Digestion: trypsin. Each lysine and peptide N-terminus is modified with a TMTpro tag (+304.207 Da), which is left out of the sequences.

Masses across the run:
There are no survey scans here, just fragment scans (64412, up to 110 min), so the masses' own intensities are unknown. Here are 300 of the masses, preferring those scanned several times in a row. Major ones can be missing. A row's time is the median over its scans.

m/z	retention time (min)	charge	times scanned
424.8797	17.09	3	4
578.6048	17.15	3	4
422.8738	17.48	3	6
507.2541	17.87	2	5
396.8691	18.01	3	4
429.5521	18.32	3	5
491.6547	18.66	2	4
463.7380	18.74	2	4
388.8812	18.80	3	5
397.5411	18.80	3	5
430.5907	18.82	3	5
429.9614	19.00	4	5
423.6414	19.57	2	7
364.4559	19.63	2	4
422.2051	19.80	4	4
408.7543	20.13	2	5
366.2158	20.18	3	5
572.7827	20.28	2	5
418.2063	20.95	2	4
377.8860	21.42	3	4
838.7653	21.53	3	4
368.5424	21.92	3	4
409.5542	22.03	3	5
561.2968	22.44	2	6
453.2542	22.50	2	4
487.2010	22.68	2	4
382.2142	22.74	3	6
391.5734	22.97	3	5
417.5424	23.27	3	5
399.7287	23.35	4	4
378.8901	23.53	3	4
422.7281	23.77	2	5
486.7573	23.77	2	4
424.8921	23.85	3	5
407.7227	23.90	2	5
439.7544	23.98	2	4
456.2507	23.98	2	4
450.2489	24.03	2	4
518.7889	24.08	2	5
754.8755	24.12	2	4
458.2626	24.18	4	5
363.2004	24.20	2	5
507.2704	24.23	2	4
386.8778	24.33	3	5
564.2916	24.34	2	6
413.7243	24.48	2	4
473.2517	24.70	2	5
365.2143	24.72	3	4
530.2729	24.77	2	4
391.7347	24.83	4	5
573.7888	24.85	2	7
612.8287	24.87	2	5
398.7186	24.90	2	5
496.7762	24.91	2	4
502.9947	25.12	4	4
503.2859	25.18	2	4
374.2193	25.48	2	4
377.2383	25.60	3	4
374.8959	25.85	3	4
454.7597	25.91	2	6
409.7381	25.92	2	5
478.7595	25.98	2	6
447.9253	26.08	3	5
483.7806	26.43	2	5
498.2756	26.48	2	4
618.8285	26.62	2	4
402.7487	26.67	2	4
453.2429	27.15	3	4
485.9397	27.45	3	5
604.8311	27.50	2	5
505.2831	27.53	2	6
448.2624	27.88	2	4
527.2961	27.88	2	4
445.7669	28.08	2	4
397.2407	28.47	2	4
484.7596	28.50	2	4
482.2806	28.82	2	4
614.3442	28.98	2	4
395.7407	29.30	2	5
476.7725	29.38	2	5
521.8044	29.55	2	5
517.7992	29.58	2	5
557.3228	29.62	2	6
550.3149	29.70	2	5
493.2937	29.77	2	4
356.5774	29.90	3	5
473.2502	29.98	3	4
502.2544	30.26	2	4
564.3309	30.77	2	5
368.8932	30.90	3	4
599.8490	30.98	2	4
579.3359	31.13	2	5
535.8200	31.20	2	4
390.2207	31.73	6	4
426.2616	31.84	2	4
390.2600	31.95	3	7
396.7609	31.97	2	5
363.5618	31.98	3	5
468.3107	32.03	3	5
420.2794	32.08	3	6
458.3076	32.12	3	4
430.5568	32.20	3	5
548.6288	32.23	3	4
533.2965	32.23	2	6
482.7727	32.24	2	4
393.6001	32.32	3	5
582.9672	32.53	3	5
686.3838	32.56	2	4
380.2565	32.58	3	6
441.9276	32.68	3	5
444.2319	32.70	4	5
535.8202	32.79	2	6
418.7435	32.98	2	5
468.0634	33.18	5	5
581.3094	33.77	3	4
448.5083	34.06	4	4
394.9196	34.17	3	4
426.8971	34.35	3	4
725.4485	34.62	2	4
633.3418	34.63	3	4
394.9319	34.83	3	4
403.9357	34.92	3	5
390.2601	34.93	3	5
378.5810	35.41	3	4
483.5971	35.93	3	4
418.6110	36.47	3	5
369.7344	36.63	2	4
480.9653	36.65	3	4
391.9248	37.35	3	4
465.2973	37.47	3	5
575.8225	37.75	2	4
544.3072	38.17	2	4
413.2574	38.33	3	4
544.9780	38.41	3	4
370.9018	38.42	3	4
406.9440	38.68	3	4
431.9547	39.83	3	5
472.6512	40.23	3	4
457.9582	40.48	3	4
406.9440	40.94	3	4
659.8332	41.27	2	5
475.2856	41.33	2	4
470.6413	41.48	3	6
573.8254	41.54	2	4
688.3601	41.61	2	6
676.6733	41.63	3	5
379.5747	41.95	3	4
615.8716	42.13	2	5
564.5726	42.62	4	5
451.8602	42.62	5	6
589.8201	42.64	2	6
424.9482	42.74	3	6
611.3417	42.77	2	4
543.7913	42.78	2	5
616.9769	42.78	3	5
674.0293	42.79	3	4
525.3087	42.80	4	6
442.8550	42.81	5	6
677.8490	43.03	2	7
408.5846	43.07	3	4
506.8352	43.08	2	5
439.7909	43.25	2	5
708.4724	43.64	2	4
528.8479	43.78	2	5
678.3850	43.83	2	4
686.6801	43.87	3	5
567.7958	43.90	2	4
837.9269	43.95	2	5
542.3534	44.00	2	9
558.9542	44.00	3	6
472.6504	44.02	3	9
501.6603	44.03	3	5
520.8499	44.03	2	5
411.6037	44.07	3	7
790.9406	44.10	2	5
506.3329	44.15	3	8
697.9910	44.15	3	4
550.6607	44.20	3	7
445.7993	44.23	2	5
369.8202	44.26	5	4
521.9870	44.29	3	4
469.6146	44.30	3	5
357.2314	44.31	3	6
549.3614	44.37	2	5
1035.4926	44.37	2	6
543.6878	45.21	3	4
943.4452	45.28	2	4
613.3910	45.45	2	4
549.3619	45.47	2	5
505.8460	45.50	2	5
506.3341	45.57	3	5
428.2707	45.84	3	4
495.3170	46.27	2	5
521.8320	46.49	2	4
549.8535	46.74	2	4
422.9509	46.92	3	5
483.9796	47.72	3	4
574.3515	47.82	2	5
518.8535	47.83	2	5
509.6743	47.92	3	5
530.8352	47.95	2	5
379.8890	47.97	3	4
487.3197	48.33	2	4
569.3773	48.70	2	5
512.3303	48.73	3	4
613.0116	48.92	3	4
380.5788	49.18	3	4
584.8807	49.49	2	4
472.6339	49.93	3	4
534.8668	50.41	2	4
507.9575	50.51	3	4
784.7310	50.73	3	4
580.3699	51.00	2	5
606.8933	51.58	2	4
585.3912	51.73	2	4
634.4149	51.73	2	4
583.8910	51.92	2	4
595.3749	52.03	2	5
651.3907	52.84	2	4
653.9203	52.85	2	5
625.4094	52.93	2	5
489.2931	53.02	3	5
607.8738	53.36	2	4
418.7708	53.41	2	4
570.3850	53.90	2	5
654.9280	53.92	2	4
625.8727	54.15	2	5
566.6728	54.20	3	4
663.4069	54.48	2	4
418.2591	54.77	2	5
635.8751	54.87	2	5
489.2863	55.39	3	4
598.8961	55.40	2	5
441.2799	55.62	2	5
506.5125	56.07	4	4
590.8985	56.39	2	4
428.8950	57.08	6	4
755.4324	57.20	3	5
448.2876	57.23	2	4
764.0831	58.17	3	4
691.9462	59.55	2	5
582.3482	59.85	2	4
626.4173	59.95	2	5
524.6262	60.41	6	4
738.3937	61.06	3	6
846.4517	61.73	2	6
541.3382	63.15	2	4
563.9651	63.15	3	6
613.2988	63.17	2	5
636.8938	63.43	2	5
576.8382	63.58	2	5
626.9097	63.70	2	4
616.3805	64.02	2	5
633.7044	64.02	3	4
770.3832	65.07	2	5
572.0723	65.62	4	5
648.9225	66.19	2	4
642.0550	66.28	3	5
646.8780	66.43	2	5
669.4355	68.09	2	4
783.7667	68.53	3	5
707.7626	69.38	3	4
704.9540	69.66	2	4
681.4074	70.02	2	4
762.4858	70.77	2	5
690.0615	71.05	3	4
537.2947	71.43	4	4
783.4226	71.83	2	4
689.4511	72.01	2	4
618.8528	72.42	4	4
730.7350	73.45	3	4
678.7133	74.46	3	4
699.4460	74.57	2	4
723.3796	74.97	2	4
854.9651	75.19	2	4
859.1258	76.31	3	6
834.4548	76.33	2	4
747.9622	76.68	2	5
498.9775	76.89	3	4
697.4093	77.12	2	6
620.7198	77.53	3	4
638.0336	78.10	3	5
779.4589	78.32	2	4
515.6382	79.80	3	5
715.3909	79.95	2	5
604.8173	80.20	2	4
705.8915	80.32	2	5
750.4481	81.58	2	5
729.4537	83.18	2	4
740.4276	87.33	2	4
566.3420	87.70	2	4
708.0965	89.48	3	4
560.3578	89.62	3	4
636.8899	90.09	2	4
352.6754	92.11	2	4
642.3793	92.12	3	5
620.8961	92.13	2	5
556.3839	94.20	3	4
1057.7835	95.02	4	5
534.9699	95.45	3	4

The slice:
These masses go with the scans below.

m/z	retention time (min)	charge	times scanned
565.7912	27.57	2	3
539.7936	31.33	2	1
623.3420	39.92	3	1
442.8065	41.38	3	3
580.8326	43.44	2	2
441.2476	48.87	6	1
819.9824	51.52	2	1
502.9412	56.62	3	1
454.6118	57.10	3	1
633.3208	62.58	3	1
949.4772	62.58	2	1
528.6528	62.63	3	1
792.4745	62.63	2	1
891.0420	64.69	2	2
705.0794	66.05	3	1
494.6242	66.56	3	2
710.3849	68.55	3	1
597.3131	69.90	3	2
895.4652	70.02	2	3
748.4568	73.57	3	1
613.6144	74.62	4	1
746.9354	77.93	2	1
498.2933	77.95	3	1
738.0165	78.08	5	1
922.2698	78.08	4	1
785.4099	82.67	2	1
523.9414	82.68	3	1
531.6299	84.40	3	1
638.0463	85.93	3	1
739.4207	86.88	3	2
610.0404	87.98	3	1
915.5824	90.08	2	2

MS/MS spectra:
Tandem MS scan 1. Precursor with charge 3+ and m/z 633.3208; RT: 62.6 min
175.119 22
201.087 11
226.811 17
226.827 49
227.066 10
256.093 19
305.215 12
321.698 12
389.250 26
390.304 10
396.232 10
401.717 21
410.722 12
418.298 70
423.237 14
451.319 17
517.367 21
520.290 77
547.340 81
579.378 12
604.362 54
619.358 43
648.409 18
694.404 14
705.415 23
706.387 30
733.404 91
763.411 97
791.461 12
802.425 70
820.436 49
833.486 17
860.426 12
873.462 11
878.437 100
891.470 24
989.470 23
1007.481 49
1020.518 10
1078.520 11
First choice: LEGESAEDGSVMTLR (0.99)
Labelled peaks: 175.119 -> y1+; 201.087 -> int. AE; 305.215 -> whole tag; 389.250 -> y3+; 390.304 -> a1+; 418.298 -> b1+; 520.290 -> y4+; 547.340 -> b2+; 604.362 -> b3+; 619.358 -> y5+; 706.387 -> y6+; 733.404 -> b4+; 763.411 -> y7+; 802.425 -> b5-H2O+; 820.436 -> b5+; 860.426 -> y8-H2O+; 873.462 -> b6-H2O+; 878.437 -> y8+; 891.470 -> b6+; 989.470 -> y9-H2O+; 1007.481 -> y9+; 1020.518 -> b7+; 1078.520 -> y10+
Probable second peptide in the scan: LVMGQVSSPDQK (3+), giving 451.319 -> y1+; 517.367 -> b2+; 579.378 -> y2+; 648.409 -> b3+; 694.404 -> y3+; 791.461 -> y4+; 833.486 -> b5+

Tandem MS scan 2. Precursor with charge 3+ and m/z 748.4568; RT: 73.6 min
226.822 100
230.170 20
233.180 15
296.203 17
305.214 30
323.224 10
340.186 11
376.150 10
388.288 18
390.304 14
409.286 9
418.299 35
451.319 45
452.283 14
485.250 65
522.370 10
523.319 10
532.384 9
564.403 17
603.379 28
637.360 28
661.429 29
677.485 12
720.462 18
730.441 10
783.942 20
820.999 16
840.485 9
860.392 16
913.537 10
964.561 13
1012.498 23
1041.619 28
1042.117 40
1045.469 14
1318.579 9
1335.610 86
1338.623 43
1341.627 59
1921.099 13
First choice: IGQPFKGDDILK (0.99)
Labelled peaks: 305.214 -> whole tag; 390.304 -> a1+; 418.299 -> b1+; 451.319 -> y1+; 564.403 -> y2+; 603.379 -> b3+; 677.485 -> y3+; 783.942 -> b9++; 820.999 -> y9++; 840.485 -> b10++; 913.537 -> y11++; 964.561 -> y6+
Probable second peptide in the scan: FANPYDFYR (2+), giving 485.250 -> y3+; 523.319 -> b2+; 637.360 -> b3+; 860.392 -> y6+; 1045.469 -> y8+

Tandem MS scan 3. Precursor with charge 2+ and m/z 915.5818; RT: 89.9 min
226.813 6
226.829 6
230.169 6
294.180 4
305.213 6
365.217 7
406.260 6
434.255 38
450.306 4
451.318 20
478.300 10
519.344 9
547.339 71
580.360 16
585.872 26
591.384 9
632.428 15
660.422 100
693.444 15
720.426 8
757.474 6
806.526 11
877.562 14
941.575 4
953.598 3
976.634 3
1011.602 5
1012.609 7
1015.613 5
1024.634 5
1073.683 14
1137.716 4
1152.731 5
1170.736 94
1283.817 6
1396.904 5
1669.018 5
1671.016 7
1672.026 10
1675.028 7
First choice: ELLPPVALLEK (0.99)
Labelled peaks: 294.180 -> int. PPV; 305.213 -> whole tag; 365.217 -> int. PPVA; 406.260 -> a1+; 434.255 -> b1+; 451.318 -> y1+; 478.300 -> int. PPVAL; 519.344 -> a2+; 547.339 -> b2+; 580.360 -> y2+; 585.872 -> y8++; 591.384 -> int. PPVALL; 632.428 -> a3+; 660.422 -> b3+; 693.444 -> y3+; 757.474 -> b4+; 806.526 -> y4+; 877.562 -> y5+; 953.598 -> b6+; 976.634 -> y6+; 1024.634 -> b7+; 1073.683 -> y7+; 1137.716 -> b8+; 1152.731 -> y8-H2O+; 1170.736 -> y8+; 1283.817 -> y9+; 1396.904 -> y10+

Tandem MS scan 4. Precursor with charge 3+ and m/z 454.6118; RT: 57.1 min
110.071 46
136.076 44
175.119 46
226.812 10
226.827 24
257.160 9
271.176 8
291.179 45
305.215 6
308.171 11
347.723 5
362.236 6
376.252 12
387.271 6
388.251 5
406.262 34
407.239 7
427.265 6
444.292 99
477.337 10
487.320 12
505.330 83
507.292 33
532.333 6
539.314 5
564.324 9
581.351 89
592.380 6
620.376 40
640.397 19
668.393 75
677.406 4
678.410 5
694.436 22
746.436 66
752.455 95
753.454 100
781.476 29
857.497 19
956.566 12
First choice: TVYIHGLVR (0.99)
Labelled peaks: 110.071 -> imm. H; 136.076 -> imm. Y; 175.119 -> y1+; 257.160 -> y2-NH3+; 291.179 -> y5++; 305.215 -> whole tag; 308.171 -> int. IHG; 347.723 -> y6++; 387.271 -> y3+; 406.262 -> b1+; 407.239 -> int. HGLV; 427.265 -> y4-NH3+; 444.292 -> y4+; 477.337 -> a2+; 487.320 -> b2-H2O+; 505.330 -> b2+; 564.324 -> y5-NH3+; 581.351 -> y5+; 640.397 -> a3+; 668.393 -> b3+; 677.406 -> y6-NH3+; 694.436 -> y6+; 781.476 -> b4+; 857.497 -> y7+; 956.566 -> y8+

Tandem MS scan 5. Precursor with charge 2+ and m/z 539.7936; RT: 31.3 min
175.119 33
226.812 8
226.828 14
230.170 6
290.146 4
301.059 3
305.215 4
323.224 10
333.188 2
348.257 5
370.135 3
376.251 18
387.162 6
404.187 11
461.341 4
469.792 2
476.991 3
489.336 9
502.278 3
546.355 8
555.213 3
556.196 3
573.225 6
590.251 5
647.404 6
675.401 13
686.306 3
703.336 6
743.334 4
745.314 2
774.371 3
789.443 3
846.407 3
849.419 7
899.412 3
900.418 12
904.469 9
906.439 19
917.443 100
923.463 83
First choice: AIGENDR (0.99)
Labelled peaks: 175.119 -> y1+; 290.146 -> y2+; 305.215 -> whole tag; 348.257 -> a1+; 376.251 -> b1+; 387.162 -> y3-NH3+; 404.187 -> y3+; 461.341 -> a2+; 489.336 -> b2+; 546.355 -> b3+; 573.225 -> y5-NH3+; 590.251 -> y5+; 647.404 -> a4+; 675.401 -> b4+; 686.306 -> y6-NH3+; 703.336 -> y6+; 789.443 -> b5+; 904.469 -> b6+

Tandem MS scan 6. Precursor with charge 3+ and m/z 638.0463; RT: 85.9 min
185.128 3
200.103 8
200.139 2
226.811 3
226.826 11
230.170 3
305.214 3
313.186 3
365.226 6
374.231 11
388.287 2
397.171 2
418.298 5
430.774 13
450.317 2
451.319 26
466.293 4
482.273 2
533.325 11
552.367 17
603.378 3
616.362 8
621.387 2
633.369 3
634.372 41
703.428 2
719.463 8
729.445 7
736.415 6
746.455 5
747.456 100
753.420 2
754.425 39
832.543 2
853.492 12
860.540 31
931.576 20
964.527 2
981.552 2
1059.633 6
First choice: LDTLLAQVDSTK (0.99)
Labelled peaks: 185.128 -> int. LA; 200.103 -> int. AQ; 305.214 -> whole tag; 313.186 -> int. LAQ; 418.298 -> b1+; 451.319 -> y1+; 482.273 -> y6-H2O++; 533.325 -> b2+; 552.367 -> y2+; 616.362 -> b3-H2O+; 621.387 -> y3-H2O+; 634.372 -> b3+; 719.463 -> a4+; 729.445 -> b4-H2O+; 736.415 -> y4-H2O+; 747.456 -> b4+; 754.425 -> y4+; 832.543 -> a5+; 853.492 -> y5+; 860.540 -> b5+; 931.576 -> b6+; 964.527 -> y6-NH3+; 981.552 -> y6+; 1059.633 -> b7+

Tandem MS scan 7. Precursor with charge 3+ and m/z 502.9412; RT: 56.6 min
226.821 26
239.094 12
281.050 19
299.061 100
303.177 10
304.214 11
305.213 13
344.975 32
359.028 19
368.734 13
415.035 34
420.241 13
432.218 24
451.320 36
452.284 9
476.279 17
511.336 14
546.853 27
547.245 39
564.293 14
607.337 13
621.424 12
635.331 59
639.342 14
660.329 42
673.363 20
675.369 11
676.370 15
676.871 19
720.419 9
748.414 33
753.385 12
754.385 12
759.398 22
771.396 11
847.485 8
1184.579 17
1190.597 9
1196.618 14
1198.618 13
First choice: N[+0.9840]GSALVIDEAGR (0.98)
Labelled peaks: 303.177 -> y3+; 305.213 -> whole tag; 420.241 -> b1+; 432.218 -> y4+; 547.245 -> y5+; 564.293 -> b3+; 607.337 -> a4+; 635.331 -> b4+; 660.329 -> y6+; 720.419 -> a5+; 748.414 -> b5+; 759.398 -> y7+; 847.485 -> b6+

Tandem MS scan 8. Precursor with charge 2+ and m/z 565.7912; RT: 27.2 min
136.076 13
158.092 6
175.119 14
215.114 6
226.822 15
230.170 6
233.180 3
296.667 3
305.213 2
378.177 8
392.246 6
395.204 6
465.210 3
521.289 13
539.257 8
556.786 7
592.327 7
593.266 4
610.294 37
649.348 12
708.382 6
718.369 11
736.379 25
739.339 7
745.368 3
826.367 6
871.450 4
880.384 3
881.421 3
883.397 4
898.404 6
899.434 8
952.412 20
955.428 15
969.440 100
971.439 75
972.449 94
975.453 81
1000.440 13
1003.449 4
First choice: SEAGSYGR (0.99)
Labelled peaks: 136.076 -> imm. Y; 158.092 -> y1-NH3+; 175.119 -> y1+; 215.114 -> y2-NH3+; 305.213 -> whole tag; 378.177 -> y3-NH3+; 392.246 -> b1+; 395.204 -> y3+; 465.210 -> y4-NH3+; 521.289 -> b2+; 539.257 -> y5+; 556.786 -> prec-H2O++; 592.327 -> b3+; 593.266 -> y6-NH3+; 610.294 -> y6+; 649.348 -> b4+; 708.382 -> a5+; 718.369 -> b5-H2O+; 736.379 -> b5+; 739.339 -> y7+

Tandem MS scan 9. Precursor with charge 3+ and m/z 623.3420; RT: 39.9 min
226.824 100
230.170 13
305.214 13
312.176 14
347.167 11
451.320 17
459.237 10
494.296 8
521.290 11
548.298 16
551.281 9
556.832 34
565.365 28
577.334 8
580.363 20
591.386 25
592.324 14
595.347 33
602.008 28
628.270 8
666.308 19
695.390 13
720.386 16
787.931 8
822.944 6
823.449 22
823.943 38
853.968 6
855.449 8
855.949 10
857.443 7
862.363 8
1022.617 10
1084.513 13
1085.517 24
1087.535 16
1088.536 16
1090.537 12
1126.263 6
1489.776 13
First choice: no peptide assigned

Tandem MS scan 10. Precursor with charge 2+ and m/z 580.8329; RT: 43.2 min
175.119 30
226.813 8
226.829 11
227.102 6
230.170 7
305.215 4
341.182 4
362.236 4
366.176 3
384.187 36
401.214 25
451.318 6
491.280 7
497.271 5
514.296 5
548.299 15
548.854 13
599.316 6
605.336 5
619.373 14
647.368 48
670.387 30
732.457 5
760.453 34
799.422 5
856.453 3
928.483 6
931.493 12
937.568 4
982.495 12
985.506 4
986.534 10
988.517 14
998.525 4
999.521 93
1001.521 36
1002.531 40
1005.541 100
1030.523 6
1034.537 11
First choice: GEGVIPER (0.99)
Labelled peaks: 175.119 -> y1+; 305.215 -> whole tag; 362.236 -> b1+; 384.187 -> y3-NH3+; 401.214 -> y3+; 491.280 -> b2+; 497.271 -> y4-NH3+; 514.296 -> y4+; 548.299 -> b3+; 619.373 -> a4+; 647.368 -> b4+; 670.387 -> y6+; 732.457 -> a5+; 760.453 -> b5+; 799.422 -> y7+

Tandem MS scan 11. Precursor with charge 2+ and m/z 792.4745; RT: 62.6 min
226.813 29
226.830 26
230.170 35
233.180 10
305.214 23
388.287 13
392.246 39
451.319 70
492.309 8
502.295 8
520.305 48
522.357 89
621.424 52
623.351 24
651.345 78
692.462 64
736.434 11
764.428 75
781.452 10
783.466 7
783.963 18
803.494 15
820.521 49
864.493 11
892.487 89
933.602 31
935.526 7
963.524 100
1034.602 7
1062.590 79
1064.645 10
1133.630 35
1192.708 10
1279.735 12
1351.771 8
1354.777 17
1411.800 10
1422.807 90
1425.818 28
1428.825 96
First choice: SQMLQAVAK (0.99)
Labelled peaks: 305.214 -> whole tag; 392.246 -> b1+; 451.319 -> y1+; 492.309 -> a2+; 502.295 -> b2-H2O+; 520.305 -> b2+; 522.357 -> y2+; 621.424 -> y3+; 623.351 -> a3+; 651.345 -> b3+; 692.462 -> y4+; 736.434 -> a4+; 764.428 -> b4+; 783.466 -> prec-H2O++; 783.963 -> prec-NH3++; 803.494 -> y5-NH3+; 820.521 -> y5+; 864.493 -> a5+; 892.487 -> b5+; 933.602 -> y6+; 935.526 -> a6+; 963.524 -> b6+; 1034.602 -> a7+; 1062.590 -> b7+; 1064.645 -> y7+; 1133.630 -> b8+; 1192.708 -> y8+

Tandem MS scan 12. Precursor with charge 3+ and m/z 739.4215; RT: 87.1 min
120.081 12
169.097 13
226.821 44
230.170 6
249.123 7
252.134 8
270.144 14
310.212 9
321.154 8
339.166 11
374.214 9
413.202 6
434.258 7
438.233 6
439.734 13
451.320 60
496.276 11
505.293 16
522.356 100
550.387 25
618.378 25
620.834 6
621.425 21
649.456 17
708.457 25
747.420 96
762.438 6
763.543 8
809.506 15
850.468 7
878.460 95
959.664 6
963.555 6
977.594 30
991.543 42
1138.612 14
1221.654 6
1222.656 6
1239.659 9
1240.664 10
First choice: EAIEMIFTPATSVAK (0.99)
Labelled peaks: 120.081 -> imm. F; 169.097 -> int. PA; 249.123 -> int. FT; 252.134 -> int. TPA-H2O; 270.144 -> int. TPA; 434.258 -> b1+; 451.320 -> y1+; 505.293 -> b2+; 522.356 -> y2+; 618.378 -> b3+; 621.425 -> y3+; 708.457 -> y4+; 747.420 -> b4+; 809.506 -> y5+; 850.468 -> a5+; 878.460 -> b5+; 963.555 -> a6+; 977.594 -> y7+; 991.543 -> b6+; 1138.612 -> b7+; 1221.654 -> b8-H2O+; 1222.656 -> b8-H2O+ 13C; 1239.659 -> b8+; 1240.664 -> b8+ 13C

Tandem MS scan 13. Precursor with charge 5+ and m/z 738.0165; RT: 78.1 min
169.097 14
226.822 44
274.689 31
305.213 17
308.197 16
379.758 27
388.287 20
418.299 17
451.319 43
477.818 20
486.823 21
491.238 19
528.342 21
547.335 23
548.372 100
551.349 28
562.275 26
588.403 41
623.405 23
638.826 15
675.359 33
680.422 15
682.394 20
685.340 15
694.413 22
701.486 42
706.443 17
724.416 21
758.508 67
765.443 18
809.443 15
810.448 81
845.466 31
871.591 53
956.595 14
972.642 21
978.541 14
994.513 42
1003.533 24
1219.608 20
First choice: EIFANDPNAGTPAAAAAAKPPIPAAMAPK (0.60)
Labelled peaks: 274.689 -> y2++; 305.213 -> whole tag; 308.197 -> int. PPI; 451.319 -> y1+; 547.335 -> b2+; 548.372 -> y2+; 694.413 -> b3+; 765.443 -> b4+; 994.513 -> b6+
Probable second peptide in the scan: VFM[+15.9949]QPASEGTGIIAGGAMR (3+), giving 491.238 -> y5+; 551.349 -> b2+; 562.275 -> y6+; 675.359 -> y7+; 845.466 -> y9+; 1003.533 -> y11+; 1219.608 -> y13+

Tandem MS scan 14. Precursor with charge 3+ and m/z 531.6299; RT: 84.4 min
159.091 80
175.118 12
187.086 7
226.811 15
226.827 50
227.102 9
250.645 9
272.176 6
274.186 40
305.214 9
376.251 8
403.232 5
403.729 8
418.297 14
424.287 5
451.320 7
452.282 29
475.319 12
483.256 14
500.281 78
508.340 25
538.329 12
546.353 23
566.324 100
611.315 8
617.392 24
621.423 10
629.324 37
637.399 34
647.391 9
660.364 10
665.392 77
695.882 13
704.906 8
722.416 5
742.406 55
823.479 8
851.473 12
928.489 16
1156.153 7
First choice: FNVWLEPEVR (0.99)
Labelled peaks: 159.091 -> imm. W; 175.118 -> y1+; 227.102 -> int. EP; 250.645 -> y4++; 274.186 -> y2+; 305.214 -> whole tag; 403.232 -> y3+; 424.287 -> a1+; 452.282 -> b1+; 483.256 -> y4-NH3+; 500.281 -> y4+; 538.329 -> a2+; 566.324 -> b2+; 611.315 -> y5-H2O+; 629.324 -> y5+; 637.399 -> a3+; 665.392 -> b3+; 742.406 -> y6+; 823.479 -> a4+; 851.473 -> b4+; 928.489 -> y7+

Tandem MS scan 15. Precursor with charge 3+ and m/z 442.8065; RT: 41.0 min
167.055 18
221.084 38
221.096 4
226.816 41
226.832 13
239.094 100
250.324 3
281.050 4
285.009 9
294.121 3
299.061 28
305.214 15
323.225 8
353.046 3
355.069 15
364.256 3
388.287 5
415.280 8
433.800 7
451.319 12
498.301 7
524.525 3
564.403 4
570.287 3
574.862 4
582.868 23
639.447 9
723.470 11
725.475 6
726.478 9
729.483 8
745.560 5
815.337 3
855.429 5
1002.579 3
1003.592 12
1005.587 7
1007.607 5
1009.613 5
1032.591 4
First choice: unidentified

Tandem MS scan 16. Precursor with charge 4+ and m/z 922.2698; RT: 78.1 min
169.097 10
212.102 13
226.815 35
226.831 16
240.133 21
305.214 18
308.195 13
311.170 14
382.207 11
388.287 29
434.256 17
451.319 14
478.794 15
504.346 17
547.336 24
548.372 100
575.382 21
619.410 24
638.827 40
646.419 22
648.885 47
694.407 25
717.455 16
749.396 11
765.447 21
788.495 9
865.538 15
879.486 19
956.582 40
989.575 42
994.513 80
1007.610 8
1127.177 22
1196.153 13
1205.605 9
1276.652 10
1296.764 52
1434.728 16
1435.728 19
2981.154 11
First choice: EIFANDPNAGTPAAAAAAKPPIPAAMAPK (0.99)
Labelled peaks: 169.097 -> int. PA; 212.102 -> int. PN; 240.133 -> int. PAA; 305.214 -> whole tag; 308.195 -> int. PPI; 311.170 -> int. PAAA; 382.207 -> int. PAAAA; 434.256 -> b1+; 451.319 -> y1+; 504.346 -> int. AK; 547.336 -> b2+; 548.372 -> y2+; 575.382 -> int. AAK; 619.410 -> y3+; 646.419 -> int. AAAK; 648.885 -> y10++; 694.407 -> b3+; 765.447 -> b4+; 879.486 -> b5+; 989.575 -> y7+; 994.513 -> b6+; 1205.605 -> b8+; 1276.652 -> b9+; 1296.764 -> y10+; 1434.728 -> b11+; 1435.728 -> b11+ 13C

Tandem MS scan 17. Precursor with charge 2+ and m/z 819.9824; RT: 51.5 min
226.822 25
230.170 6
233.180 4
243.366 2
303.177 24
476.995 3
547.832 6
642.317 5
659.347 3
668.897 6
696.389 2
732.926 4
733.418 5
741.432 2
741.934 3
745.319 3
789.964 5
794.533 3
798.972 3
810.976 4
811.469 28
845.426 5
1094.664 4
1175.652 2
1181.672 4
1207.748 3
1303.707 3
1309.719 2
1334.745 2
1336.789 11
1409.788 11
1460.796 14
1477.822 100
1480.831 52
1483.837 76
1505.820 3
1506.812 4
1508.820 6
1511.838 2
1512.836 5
First choice: GKWNLEQR (0.99)
Labelled peaks: 303.177 -> y2+; 547.832 -> b4++; 642.317 -> y5-NH3+; 659.347 -> y5+; 668.897 -> b6++; 732.926 -> b7++; 794.533 -> b2+; 810.976 -> prec-H2O++; 811.469 -> prec-NH3++; 845.426 -> y6+; 1094.664 -> b4+; 1207.748 -> b5+; 1336.789 -> b6+

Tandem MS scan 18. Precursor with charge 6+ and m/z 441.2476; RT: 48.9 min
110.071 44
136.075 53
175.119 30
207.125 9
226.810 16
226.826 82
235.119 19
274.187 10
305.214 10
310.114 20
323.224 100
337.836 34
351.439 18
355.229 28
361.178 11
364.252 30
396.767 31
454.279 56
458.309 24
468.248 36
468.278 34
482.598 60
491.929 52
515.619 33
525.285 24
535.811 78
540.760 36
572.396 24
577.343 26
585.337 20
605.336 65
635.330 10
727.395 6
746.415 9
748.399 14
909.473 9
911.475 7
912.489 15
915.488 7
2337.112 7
First choice: no confident match

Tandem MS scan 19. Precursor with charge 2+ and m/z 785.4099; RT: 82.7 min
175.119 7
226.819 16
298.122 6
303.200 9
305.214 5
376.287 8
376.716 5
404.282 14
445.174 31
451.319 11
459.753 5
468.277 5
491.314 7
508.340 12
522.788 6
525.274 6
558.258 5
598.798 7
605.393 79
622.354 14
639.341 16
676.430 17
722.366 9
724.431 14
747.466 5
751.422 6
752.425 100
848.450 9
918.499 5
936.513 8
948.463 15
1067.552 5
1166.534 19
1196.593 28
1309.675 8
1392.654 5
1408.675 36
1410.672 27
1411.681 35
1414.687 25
First choice: VSMPEITAMMR (0.99)
Labelled peaks: 175.119 -> y1+; 305.214 -> whole tag; 376.287 -> a1+; 404.282 -> b1+; 491.314 -> b2+; 622.354 -> b3+; 722.366 -> y6+; 848.450 -> b5+; 948.463 -> y8+; 1166.534 -> y10+
Probable second peptide in the scan: YNGLPSMEILGQAAPGK (3+), giving 451.319 -> y1+; 508.340 -> y2+; 605.393 -> y3+; 639.341 -> b3+; 676.430 -> y4+; 747.466 -> y5+; 752.425 -> b4+; 936.513 -> b6+; 1067.552 -> b7+; 1196.593 -> b8+; 1309.675 -> b9+

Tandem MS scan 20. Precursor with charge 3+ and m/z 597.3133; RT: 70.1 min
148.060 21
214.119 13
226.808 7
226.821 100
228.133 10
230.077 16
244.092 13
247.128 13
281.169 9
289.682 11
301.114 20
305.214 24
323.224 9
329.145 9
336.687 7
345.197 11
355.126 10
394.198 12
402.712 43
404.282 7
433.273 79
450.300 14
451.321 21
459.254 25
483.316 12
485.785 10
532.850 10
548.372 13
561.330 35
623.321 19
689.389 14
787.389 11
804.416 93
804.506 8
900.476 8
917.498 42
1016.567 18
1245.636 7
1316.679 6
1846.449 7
First choice: QQQDLVNDALNVE (0.99)
Labelled peaks: 148.060 -> y1+; 214.119 -> int. VN; 228.133 -> int. LN; 230.077 -> int. ND; 244.092 -> int. QD; 247.128 -> y2+; 301.114 -> int. NDA; 305.214 -> whole tag; 329.145 -> int. VND; 433.273 -> b1+; 561.330 -> b2+; 689.389 -> b3+; 787.389 -> b4-NH3+; 804.416 -> b4+; 900.476 -> b5-NH3+; 917.498 -> b5+; 1016.567 -> b6+; 1245.636 -> b8+; 1316.679 -> b9+

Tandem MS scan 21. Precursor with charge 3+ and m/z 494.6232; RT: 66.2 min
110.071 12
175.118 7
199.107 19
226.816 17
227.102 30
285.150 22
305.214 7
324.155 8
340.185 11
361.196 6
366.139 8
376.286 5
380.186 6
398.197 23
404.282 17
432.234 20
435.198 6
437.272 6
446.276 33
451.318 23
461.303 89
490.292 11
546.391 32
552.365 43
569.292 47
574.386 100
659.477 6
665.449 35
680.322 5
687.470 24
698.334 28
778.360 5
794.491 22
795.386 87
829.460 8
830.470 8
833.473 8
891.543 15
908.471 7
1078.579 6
First choice: VGLLPEHAWR (0.99)
Labelled peaks: 110.071 -> imm. H; 175.118 -> y1+; 199.107 -> int. PE-CO; 227.102 -> int. PE; 285.150 -> y4++; 305.214 -> whole tag; 340.185 -> int. LPE; 361.196 -> y2+; 376.286 -> a1+; 398.197 -> y6++; 404.282 -> b1+; 432.234 -> y3+; 435.198 -> int. PEHA; 461.303 -> b2+; 546.391 -> a3+; 569.292 -> y4+; 574.386 -> b3+; 659.477 -> a4+; 680.322 -> y5-H2O+; 687.470 -> b4+; 698.334 -> y5+; 778.360 -> y6-NH3+; 795.386 -> y6+; 908.471 -> y7+; 1078.579 -> y9+

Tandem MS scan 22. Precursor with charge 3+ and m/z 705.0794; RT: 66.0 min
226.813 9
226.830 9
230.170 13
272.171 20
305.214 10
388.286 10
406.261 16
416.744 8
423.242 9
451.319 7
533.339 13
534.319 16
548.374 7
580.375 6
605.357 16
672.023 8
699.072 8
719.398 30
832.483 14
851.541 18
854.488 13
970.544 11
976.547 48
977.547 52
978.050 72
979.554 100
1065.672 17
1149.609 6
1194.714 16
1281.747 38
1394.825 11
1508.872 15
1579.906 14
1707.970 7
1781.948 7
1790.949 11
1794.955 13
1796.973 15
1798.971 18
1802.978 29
First choice: TQANLSETLFKPR (0.99)
Labelled peaks: 272.171 -> y2+; 305.214 -> whole tag; 406.261 -> b1+; 533.339 -> y6++; 534.319 -> b2+; 605.357 -> b3+; 699.072 -> prec-H2O+++; 719.398 -> b4+; 832.483 -> b5+; 851.541 -> y4+; 854.488 -> y12++; 1065.672 -> y6+; 1149.609 -> b8+; 1194.714 -> y7+; 1281.747 -> y8+; 1394.825 -> y9+; 1508.872 -> y10+; 1579.906 -> y11+; 1707.970 -> y12+

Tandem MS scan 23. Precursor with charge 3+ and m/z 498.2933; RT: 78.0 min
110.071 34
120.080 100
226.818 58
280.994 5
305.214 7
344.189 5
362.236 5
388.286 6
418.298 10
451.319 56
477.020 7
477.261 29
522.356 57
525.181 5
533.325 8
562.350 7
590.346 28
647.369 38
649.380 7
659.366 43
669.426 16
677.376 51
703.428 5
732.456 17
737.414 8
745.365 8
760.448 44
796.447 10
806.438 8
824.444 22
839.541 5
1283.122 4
First choice: GDLSFFAK (0.99)
Labelled peaks: 120.080 -> imm. F; 305.214 -> whole tag; 362.236 -> b1+; 451.319 -> y1+; 477.261 -> b2+; 522.356 -> y2+; 562.350 -> a3+; 590.346 -> b3+; 649.380 -> a4+; 659.366 -> b4-H2O+; 669.426 -> y3+; 677.376 -> b4+; 796.447 -> a5+; 806.438 -> b5-H2O+; 824.444 -> b5+

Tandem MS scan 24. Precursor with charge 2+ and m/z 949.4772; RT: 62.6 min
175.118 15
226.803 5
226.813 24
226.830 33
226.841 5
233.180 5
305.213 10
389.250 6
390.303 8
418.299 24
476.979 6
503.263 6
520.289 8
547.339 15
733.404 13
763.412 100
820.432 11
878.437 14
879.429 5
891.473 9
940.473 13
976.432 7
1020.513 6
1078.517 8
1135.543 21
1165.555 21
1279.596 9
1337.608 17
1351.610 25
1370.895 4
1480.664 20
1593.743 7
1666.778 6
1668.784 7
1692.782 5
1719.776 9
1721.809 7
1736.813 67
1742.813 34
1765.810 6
Same neutral mass as scan 1, in a different charge state and at about the same time. Recurring here: scan 1's b6+, b7+, y1+, y3+, y4+, y7+, y8+ and y10+.
First choice: LEGESAEDGSVMTLR (0.99)
Labelled peaks: 175.118 -> y1+; 305.213 -> whole tag; 389.250 -> y3+; 390.303 -> a1+; 418.299 -> b1+; 503.263 -> y4-NH3+; 520.289 -> y4+; 547.339 -> b2+; 733.404 -> b4+; 763.412 -> y7+; 820.432 -> b5+; 878.437 -> y8+; 891.473 -> b6+; 940.473 -> prec-H2O++; 1020.513 -> b7+; 1078.517 -> y10+; 1135.543 -> b8+; 1165.555 -> y11+; 1279.596 -> b10+; 1351.610 -> y13+; 1480.664 -> y14+

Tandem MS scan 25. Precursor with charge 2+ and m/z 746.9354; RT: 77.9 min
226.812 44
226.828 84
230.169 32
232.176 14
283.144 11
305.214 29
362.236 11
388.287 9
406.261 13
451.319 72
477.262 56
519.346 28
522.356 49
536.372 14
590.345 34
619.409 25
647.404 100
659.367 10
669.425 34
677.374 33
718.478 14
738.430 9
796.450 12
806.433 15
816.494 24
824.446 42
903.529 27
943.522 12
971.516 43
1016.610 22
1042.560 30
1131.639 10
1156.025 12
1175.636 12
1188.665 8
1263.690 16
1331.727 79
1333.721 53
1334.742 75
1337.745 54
Same neutral mass as scan 23, in a different charge state and at about the same time. The peaks in common include scan 23's b1+, b2+, b3+, b4+, b5+, y1+, y2+ and y3+.
First choice: GDLSFFAK (0.99)
Labelled peaks: 305.214 -> whole tag; 362.236 -> b1+; 451.319 -> y1+; 477.262 -> b2+; 522.356 -> y2+; 590.345 -> b3+; 659.367 -> b4-H2O+; 669.425 -> y3+; 677.374 -> b4+; 738.430 -> prec-NH3++; 796.450 -> a5+; 806.433 -> b5-H2O+; 816.494 -> y4+; 824.446 -> b5+; 903.529 -> y5+; 943.522 -> a6+; 971.516 -> b6+; 1016.610 -> y6+; 1042.560 -> b7+; 1131.639 -> y7+

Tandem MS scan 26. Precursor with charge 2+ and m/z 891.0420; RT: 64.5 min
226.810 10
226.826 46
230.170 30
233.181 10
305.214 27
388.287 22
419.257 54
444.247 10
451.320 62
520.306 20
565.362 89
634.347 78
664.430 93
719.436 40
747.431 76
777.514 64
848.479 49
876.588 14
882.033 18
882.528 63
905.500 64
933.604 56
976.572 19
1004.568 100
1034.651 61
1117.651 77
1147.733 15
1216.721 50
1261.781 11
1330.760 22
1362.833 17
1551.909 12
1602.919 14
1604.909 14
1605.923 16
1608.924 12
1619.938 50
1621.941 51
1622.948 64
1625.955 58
First choice: NTNITGVIVNK (0.99)
Labelled peaks: 305.214 -> whole tag; 419.257 -> b1+; 451.320 -> y1+; 520.306 -> b2+; 565.362 -> y2+; 634.347 -> b3+; 664.430 -> y3+; 719.436 -> a4+; 747.431 -> b4+; 777.514 -> y4+; 848.479 -> b5+; 876.588 -> y5+; 882.033 -> prec-H2O++; 882.528 -> prec-NH3++; 905.500 -> b6+; 933.604 -> y6+; 976.572 -> a7+; 1004.568 -> b7+; 1034.651 -> y7+; 1117.651 -> b8+; 1147.733 -> y8+; 1216.721 -> b9+; 1261.781 -> y9+; 1330.760 -> b10+; 1362.833 -> y10+

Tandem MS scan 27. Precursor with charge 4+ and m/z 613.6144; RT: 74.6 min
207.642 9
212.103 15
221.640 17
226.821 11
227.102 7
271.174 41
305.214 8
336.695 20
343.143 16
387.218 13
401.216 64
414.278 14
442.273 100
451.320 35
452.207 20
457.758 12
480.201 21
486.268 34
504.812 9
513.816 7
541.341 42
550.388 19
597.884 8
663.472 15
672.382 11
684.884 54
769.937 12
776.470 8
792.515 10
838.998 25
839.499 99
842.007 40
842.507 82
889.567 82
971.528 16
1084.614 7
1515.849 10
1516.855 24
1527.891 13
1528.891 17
First choice: HVIELGIPNM[+15.9949]HPELVK as its M+1 isotope (0.80)
Labelled peaks: 221.640 -> b1++; 271.174 -> b2++; 305.214 -> whole tag; 414.278 -> a1+; 442.273 -> b1+; 451.320 -> y1+; 504.812 -> y6-H2O++; 513.816 -> y6++; 541.341 -> b2+; 550.388 -> y2+; 663.472 -> y3+; 792.515 -> y4+; 889.567 -> y5+

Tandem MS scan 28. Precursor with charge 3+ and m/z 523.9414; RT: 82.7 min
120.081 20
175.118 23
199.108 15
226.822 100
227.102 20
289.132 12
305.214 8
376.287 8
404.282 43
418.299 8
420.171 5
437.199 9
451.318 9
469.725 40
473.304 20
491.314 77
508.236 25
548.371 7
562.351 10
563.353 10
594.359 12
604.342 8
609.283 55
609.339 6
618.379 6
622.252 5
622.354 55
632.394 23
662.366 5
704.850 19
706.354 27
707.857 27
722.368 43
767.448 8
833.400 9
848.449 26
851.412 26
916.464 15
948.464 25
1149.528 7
The same neutral mass as scan 19, at another charge and at about the same time. Recurring here: that scan's b1+, b2+, b3+, b5+, y1+, y6+ and y8+.
First choice: VSMPEITAMMR (0.99)
Labelled peaks: 175.118 -> y1+; 199.108 -> int. PE-CO; 227.102 -> int. PE; 289.132 -> y2-NH3+; 305.214 -> whole tag; 376.287 -> a1+; 404.282 -> b1+; 420.171 -> y3-NH3+; 437.199 -> y3+; 473.304 -> b2-H2O+; 491.314 -> b2+; 508.236 -> y4+; 594.359 -> a3+; 604.342 -> b3-H2O+; 609.283 -> y5+; 622.354 -> b3+; 722.368 -> y6+; 833.400 -> y7-H2O+; 848.449 -> b5+; 851.412 -> y7+; 948.464 -> y8+

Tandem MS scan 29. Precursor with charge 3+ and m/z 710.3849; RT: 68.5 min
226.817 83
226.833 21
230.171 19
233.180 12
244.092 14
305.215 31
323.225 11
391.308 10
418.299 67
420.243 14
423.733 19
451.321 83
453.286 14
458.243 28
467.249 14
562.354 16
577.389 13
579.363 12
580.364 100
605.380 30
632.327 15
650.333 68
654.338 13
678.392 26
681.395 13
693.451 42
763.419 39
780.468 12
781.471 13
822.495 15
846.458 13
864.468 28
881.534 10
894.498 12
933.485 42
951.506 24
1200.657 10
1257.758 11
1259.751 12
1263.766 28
First choice: DETITSLNEEIEK (0.99)
Labelled peaks: 244.092 -> int. NE; 305.215 -> whole tag; 420.243 -> b1+; 451.321 -> y1+; 562.354 -> y2-H2O+; 580.364 -> y2+; 632.327 -> b3-H2O+; 650.333 -> b3+; 693.451 -> y3+; 763.419 -> b4+; 822.495 -> y4+; 846.458 -> b5-H2O+; 864.468 -> b5+; 933.485 -> b6-H2O+; 951.506 -> b6+

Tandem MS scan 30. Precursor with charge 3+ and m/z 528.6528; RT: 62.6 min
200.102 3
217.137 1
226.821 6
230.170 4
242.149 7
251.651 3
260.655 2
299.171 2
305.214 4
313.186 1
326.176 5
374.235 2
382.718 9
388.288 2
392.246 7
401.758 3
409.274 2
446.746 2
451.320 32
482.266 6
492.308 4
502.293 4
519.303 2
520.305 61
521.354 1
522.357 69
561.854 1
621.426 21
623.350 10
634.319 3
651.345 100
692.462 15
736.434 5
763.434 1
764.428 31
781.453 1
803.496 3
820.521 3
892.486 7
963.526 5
Same neutral mass as scan 11, at another charge and at about the same time. Shared peaks include that scan's b4+, b5+, b6+, y1+, y2+, y3+, y4+ and y5+.
First choice: SQMLQAVAK (0.99)
Labelled peaks: 200.102 -> int. QA; 242.149 -> int. LQ; 299.171 -> int. QAV; 305.214 -> whole tag; 313.186 -> int. LQA; 392.246 -> b1+; 451.320 -> y1+; 492.308 -> a2+; 502.293 -> b2-H2O+; 520.305 -> b2+; 522.357 -> y2+; 621.426 -> y3+; 623.350 -> a3+; 634.319 -> b3-NH3+; 651.345 -> b3+; 692.462 -> y4+; 736.434 -> a4+; 764.428 -> b4+; 803.496 -> y5-NH3+; 820.521 -> y5+; 892.486 -> b5+; 963.526 -> b6+

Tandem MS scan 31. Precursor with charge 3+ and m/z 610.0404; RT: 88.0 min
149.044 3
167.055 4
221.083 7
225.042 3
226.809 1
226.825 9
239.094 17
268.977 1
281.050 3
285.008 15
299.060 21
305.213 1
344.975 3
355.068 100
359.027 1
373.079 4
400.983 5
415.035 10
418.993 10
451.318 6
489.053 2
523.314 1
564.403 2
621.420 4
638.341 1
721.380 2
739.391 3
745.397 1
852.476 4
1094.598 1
First choice: FAN[+0.9840]TLLELGIK (0.90)
Labelled peaks: 305.213 -> whole tag; 451.318 -> y1+; 523.314 -> b2+; 564.403 -> y2+; 621.420 -> y3+; 638.341 -> b3+; 721.380 -> b4-H2O+; 739.391 -> b4+; 852.476 -> b5+; 1094.598 -> b7+

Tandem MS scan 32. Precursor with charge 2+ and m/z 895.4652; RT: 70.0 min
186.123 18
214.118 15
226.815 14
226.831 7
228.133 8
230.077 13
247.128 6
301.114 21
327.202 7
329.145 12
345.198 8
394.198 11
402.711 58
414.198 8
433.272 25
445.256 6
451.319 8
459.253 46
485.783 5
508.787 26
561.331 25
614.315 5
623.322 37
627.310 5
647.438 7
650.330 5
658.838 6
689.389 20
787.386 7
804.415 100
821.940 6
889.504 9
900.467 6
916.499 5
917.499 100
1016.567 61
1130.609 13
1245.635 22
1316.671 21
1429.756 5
Same neutral mass as scan 20, in a different charge state and at about the same time. Shared peaks include scan 20's b2+, b3+, b4+, b5+, b6+, b8+, b9+ and y2+.
First choice: QQQDLVNDALNVE (0.99)
Labelled peaks: 186.123 -> int. VN-CO; 214.118 -> int. VN; 228.133 -> int. LN; 230.077 -> int. ND; 247.128 -> y2+; 301.114 -> int. NDA; 327.202 -> int. LVN; 329.145 -> int. VND; 414.198 -> int. NDAL; 433.272 -> b1+; 561.331 -> b2+; 689.389 -> b3+; 787.386 -> b4-NH3+; 804.415 -> b4+; 889.504 -> a5+; 900.467 -> b5-NH3+; 917.499 -> b5+; 1016.567 -> b6+; 1130.609 -> b7+; 1245.635 -> b8+; 1316.671 -> b9+; 1429.756 -> b10+

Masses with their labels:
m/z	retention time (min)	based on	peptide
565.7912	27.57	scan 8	SEAGSYGR
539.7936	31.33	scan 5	AIGENDR
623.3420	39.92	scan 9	unknown
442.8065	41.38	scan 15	unknown
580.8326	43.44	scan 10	GEGVIPER
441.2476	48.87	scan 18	unknown
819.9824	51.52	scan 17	GKWNLEQR
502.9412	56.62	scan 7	N[+0.9840]GSALVIDEAGR
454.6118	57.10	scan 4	TVYIHGLVR
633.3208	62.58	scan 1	LEGESAEDGSVMTLR
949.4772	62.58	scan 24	LEGESAEDGSVMTLR
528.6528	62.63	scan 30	SQMLQAVAK
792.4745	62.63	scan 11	SQMLQAVAK
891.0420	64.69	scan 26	NTNITGVIVNK
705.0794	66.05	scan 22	TQANLSETLFKPR
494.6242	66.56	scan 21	VGLLPEHAWR
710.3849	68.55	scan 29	DETITSLNEEIEK
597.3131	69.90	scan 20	QQQDLVNDALNVE
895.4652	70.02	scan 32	QQQDLVNDALNVE
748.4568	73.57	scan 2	IGQPFKGDDILK
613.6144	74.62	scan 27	HVIELGIPNM[+15.9949]HPELVK as its M+1 isotope (uncertain)
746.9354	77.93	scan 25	GDLSFFAK
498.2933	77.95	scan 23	GDLSFFAK
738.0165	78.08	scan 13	EIFANDPNAGTPAAAAAAKPPIPAAMAPK (uncertain)
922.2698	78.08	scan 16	EIFANDPNAGTPAAAAAAKPPIPAAMAPK
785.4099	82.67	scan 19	VSMPEITAMMR
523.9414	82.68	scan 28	VSMPEITAMMR
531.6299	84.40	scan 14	FNVWLEPEVR
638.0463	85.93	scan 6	LDTLLAQVDSTK
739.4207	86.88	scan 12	EAIEMIFTPATSVAK
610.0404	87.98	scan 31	FAN[+0.9840]TLLELGIK
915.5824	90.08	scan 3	ELLPPVALLEK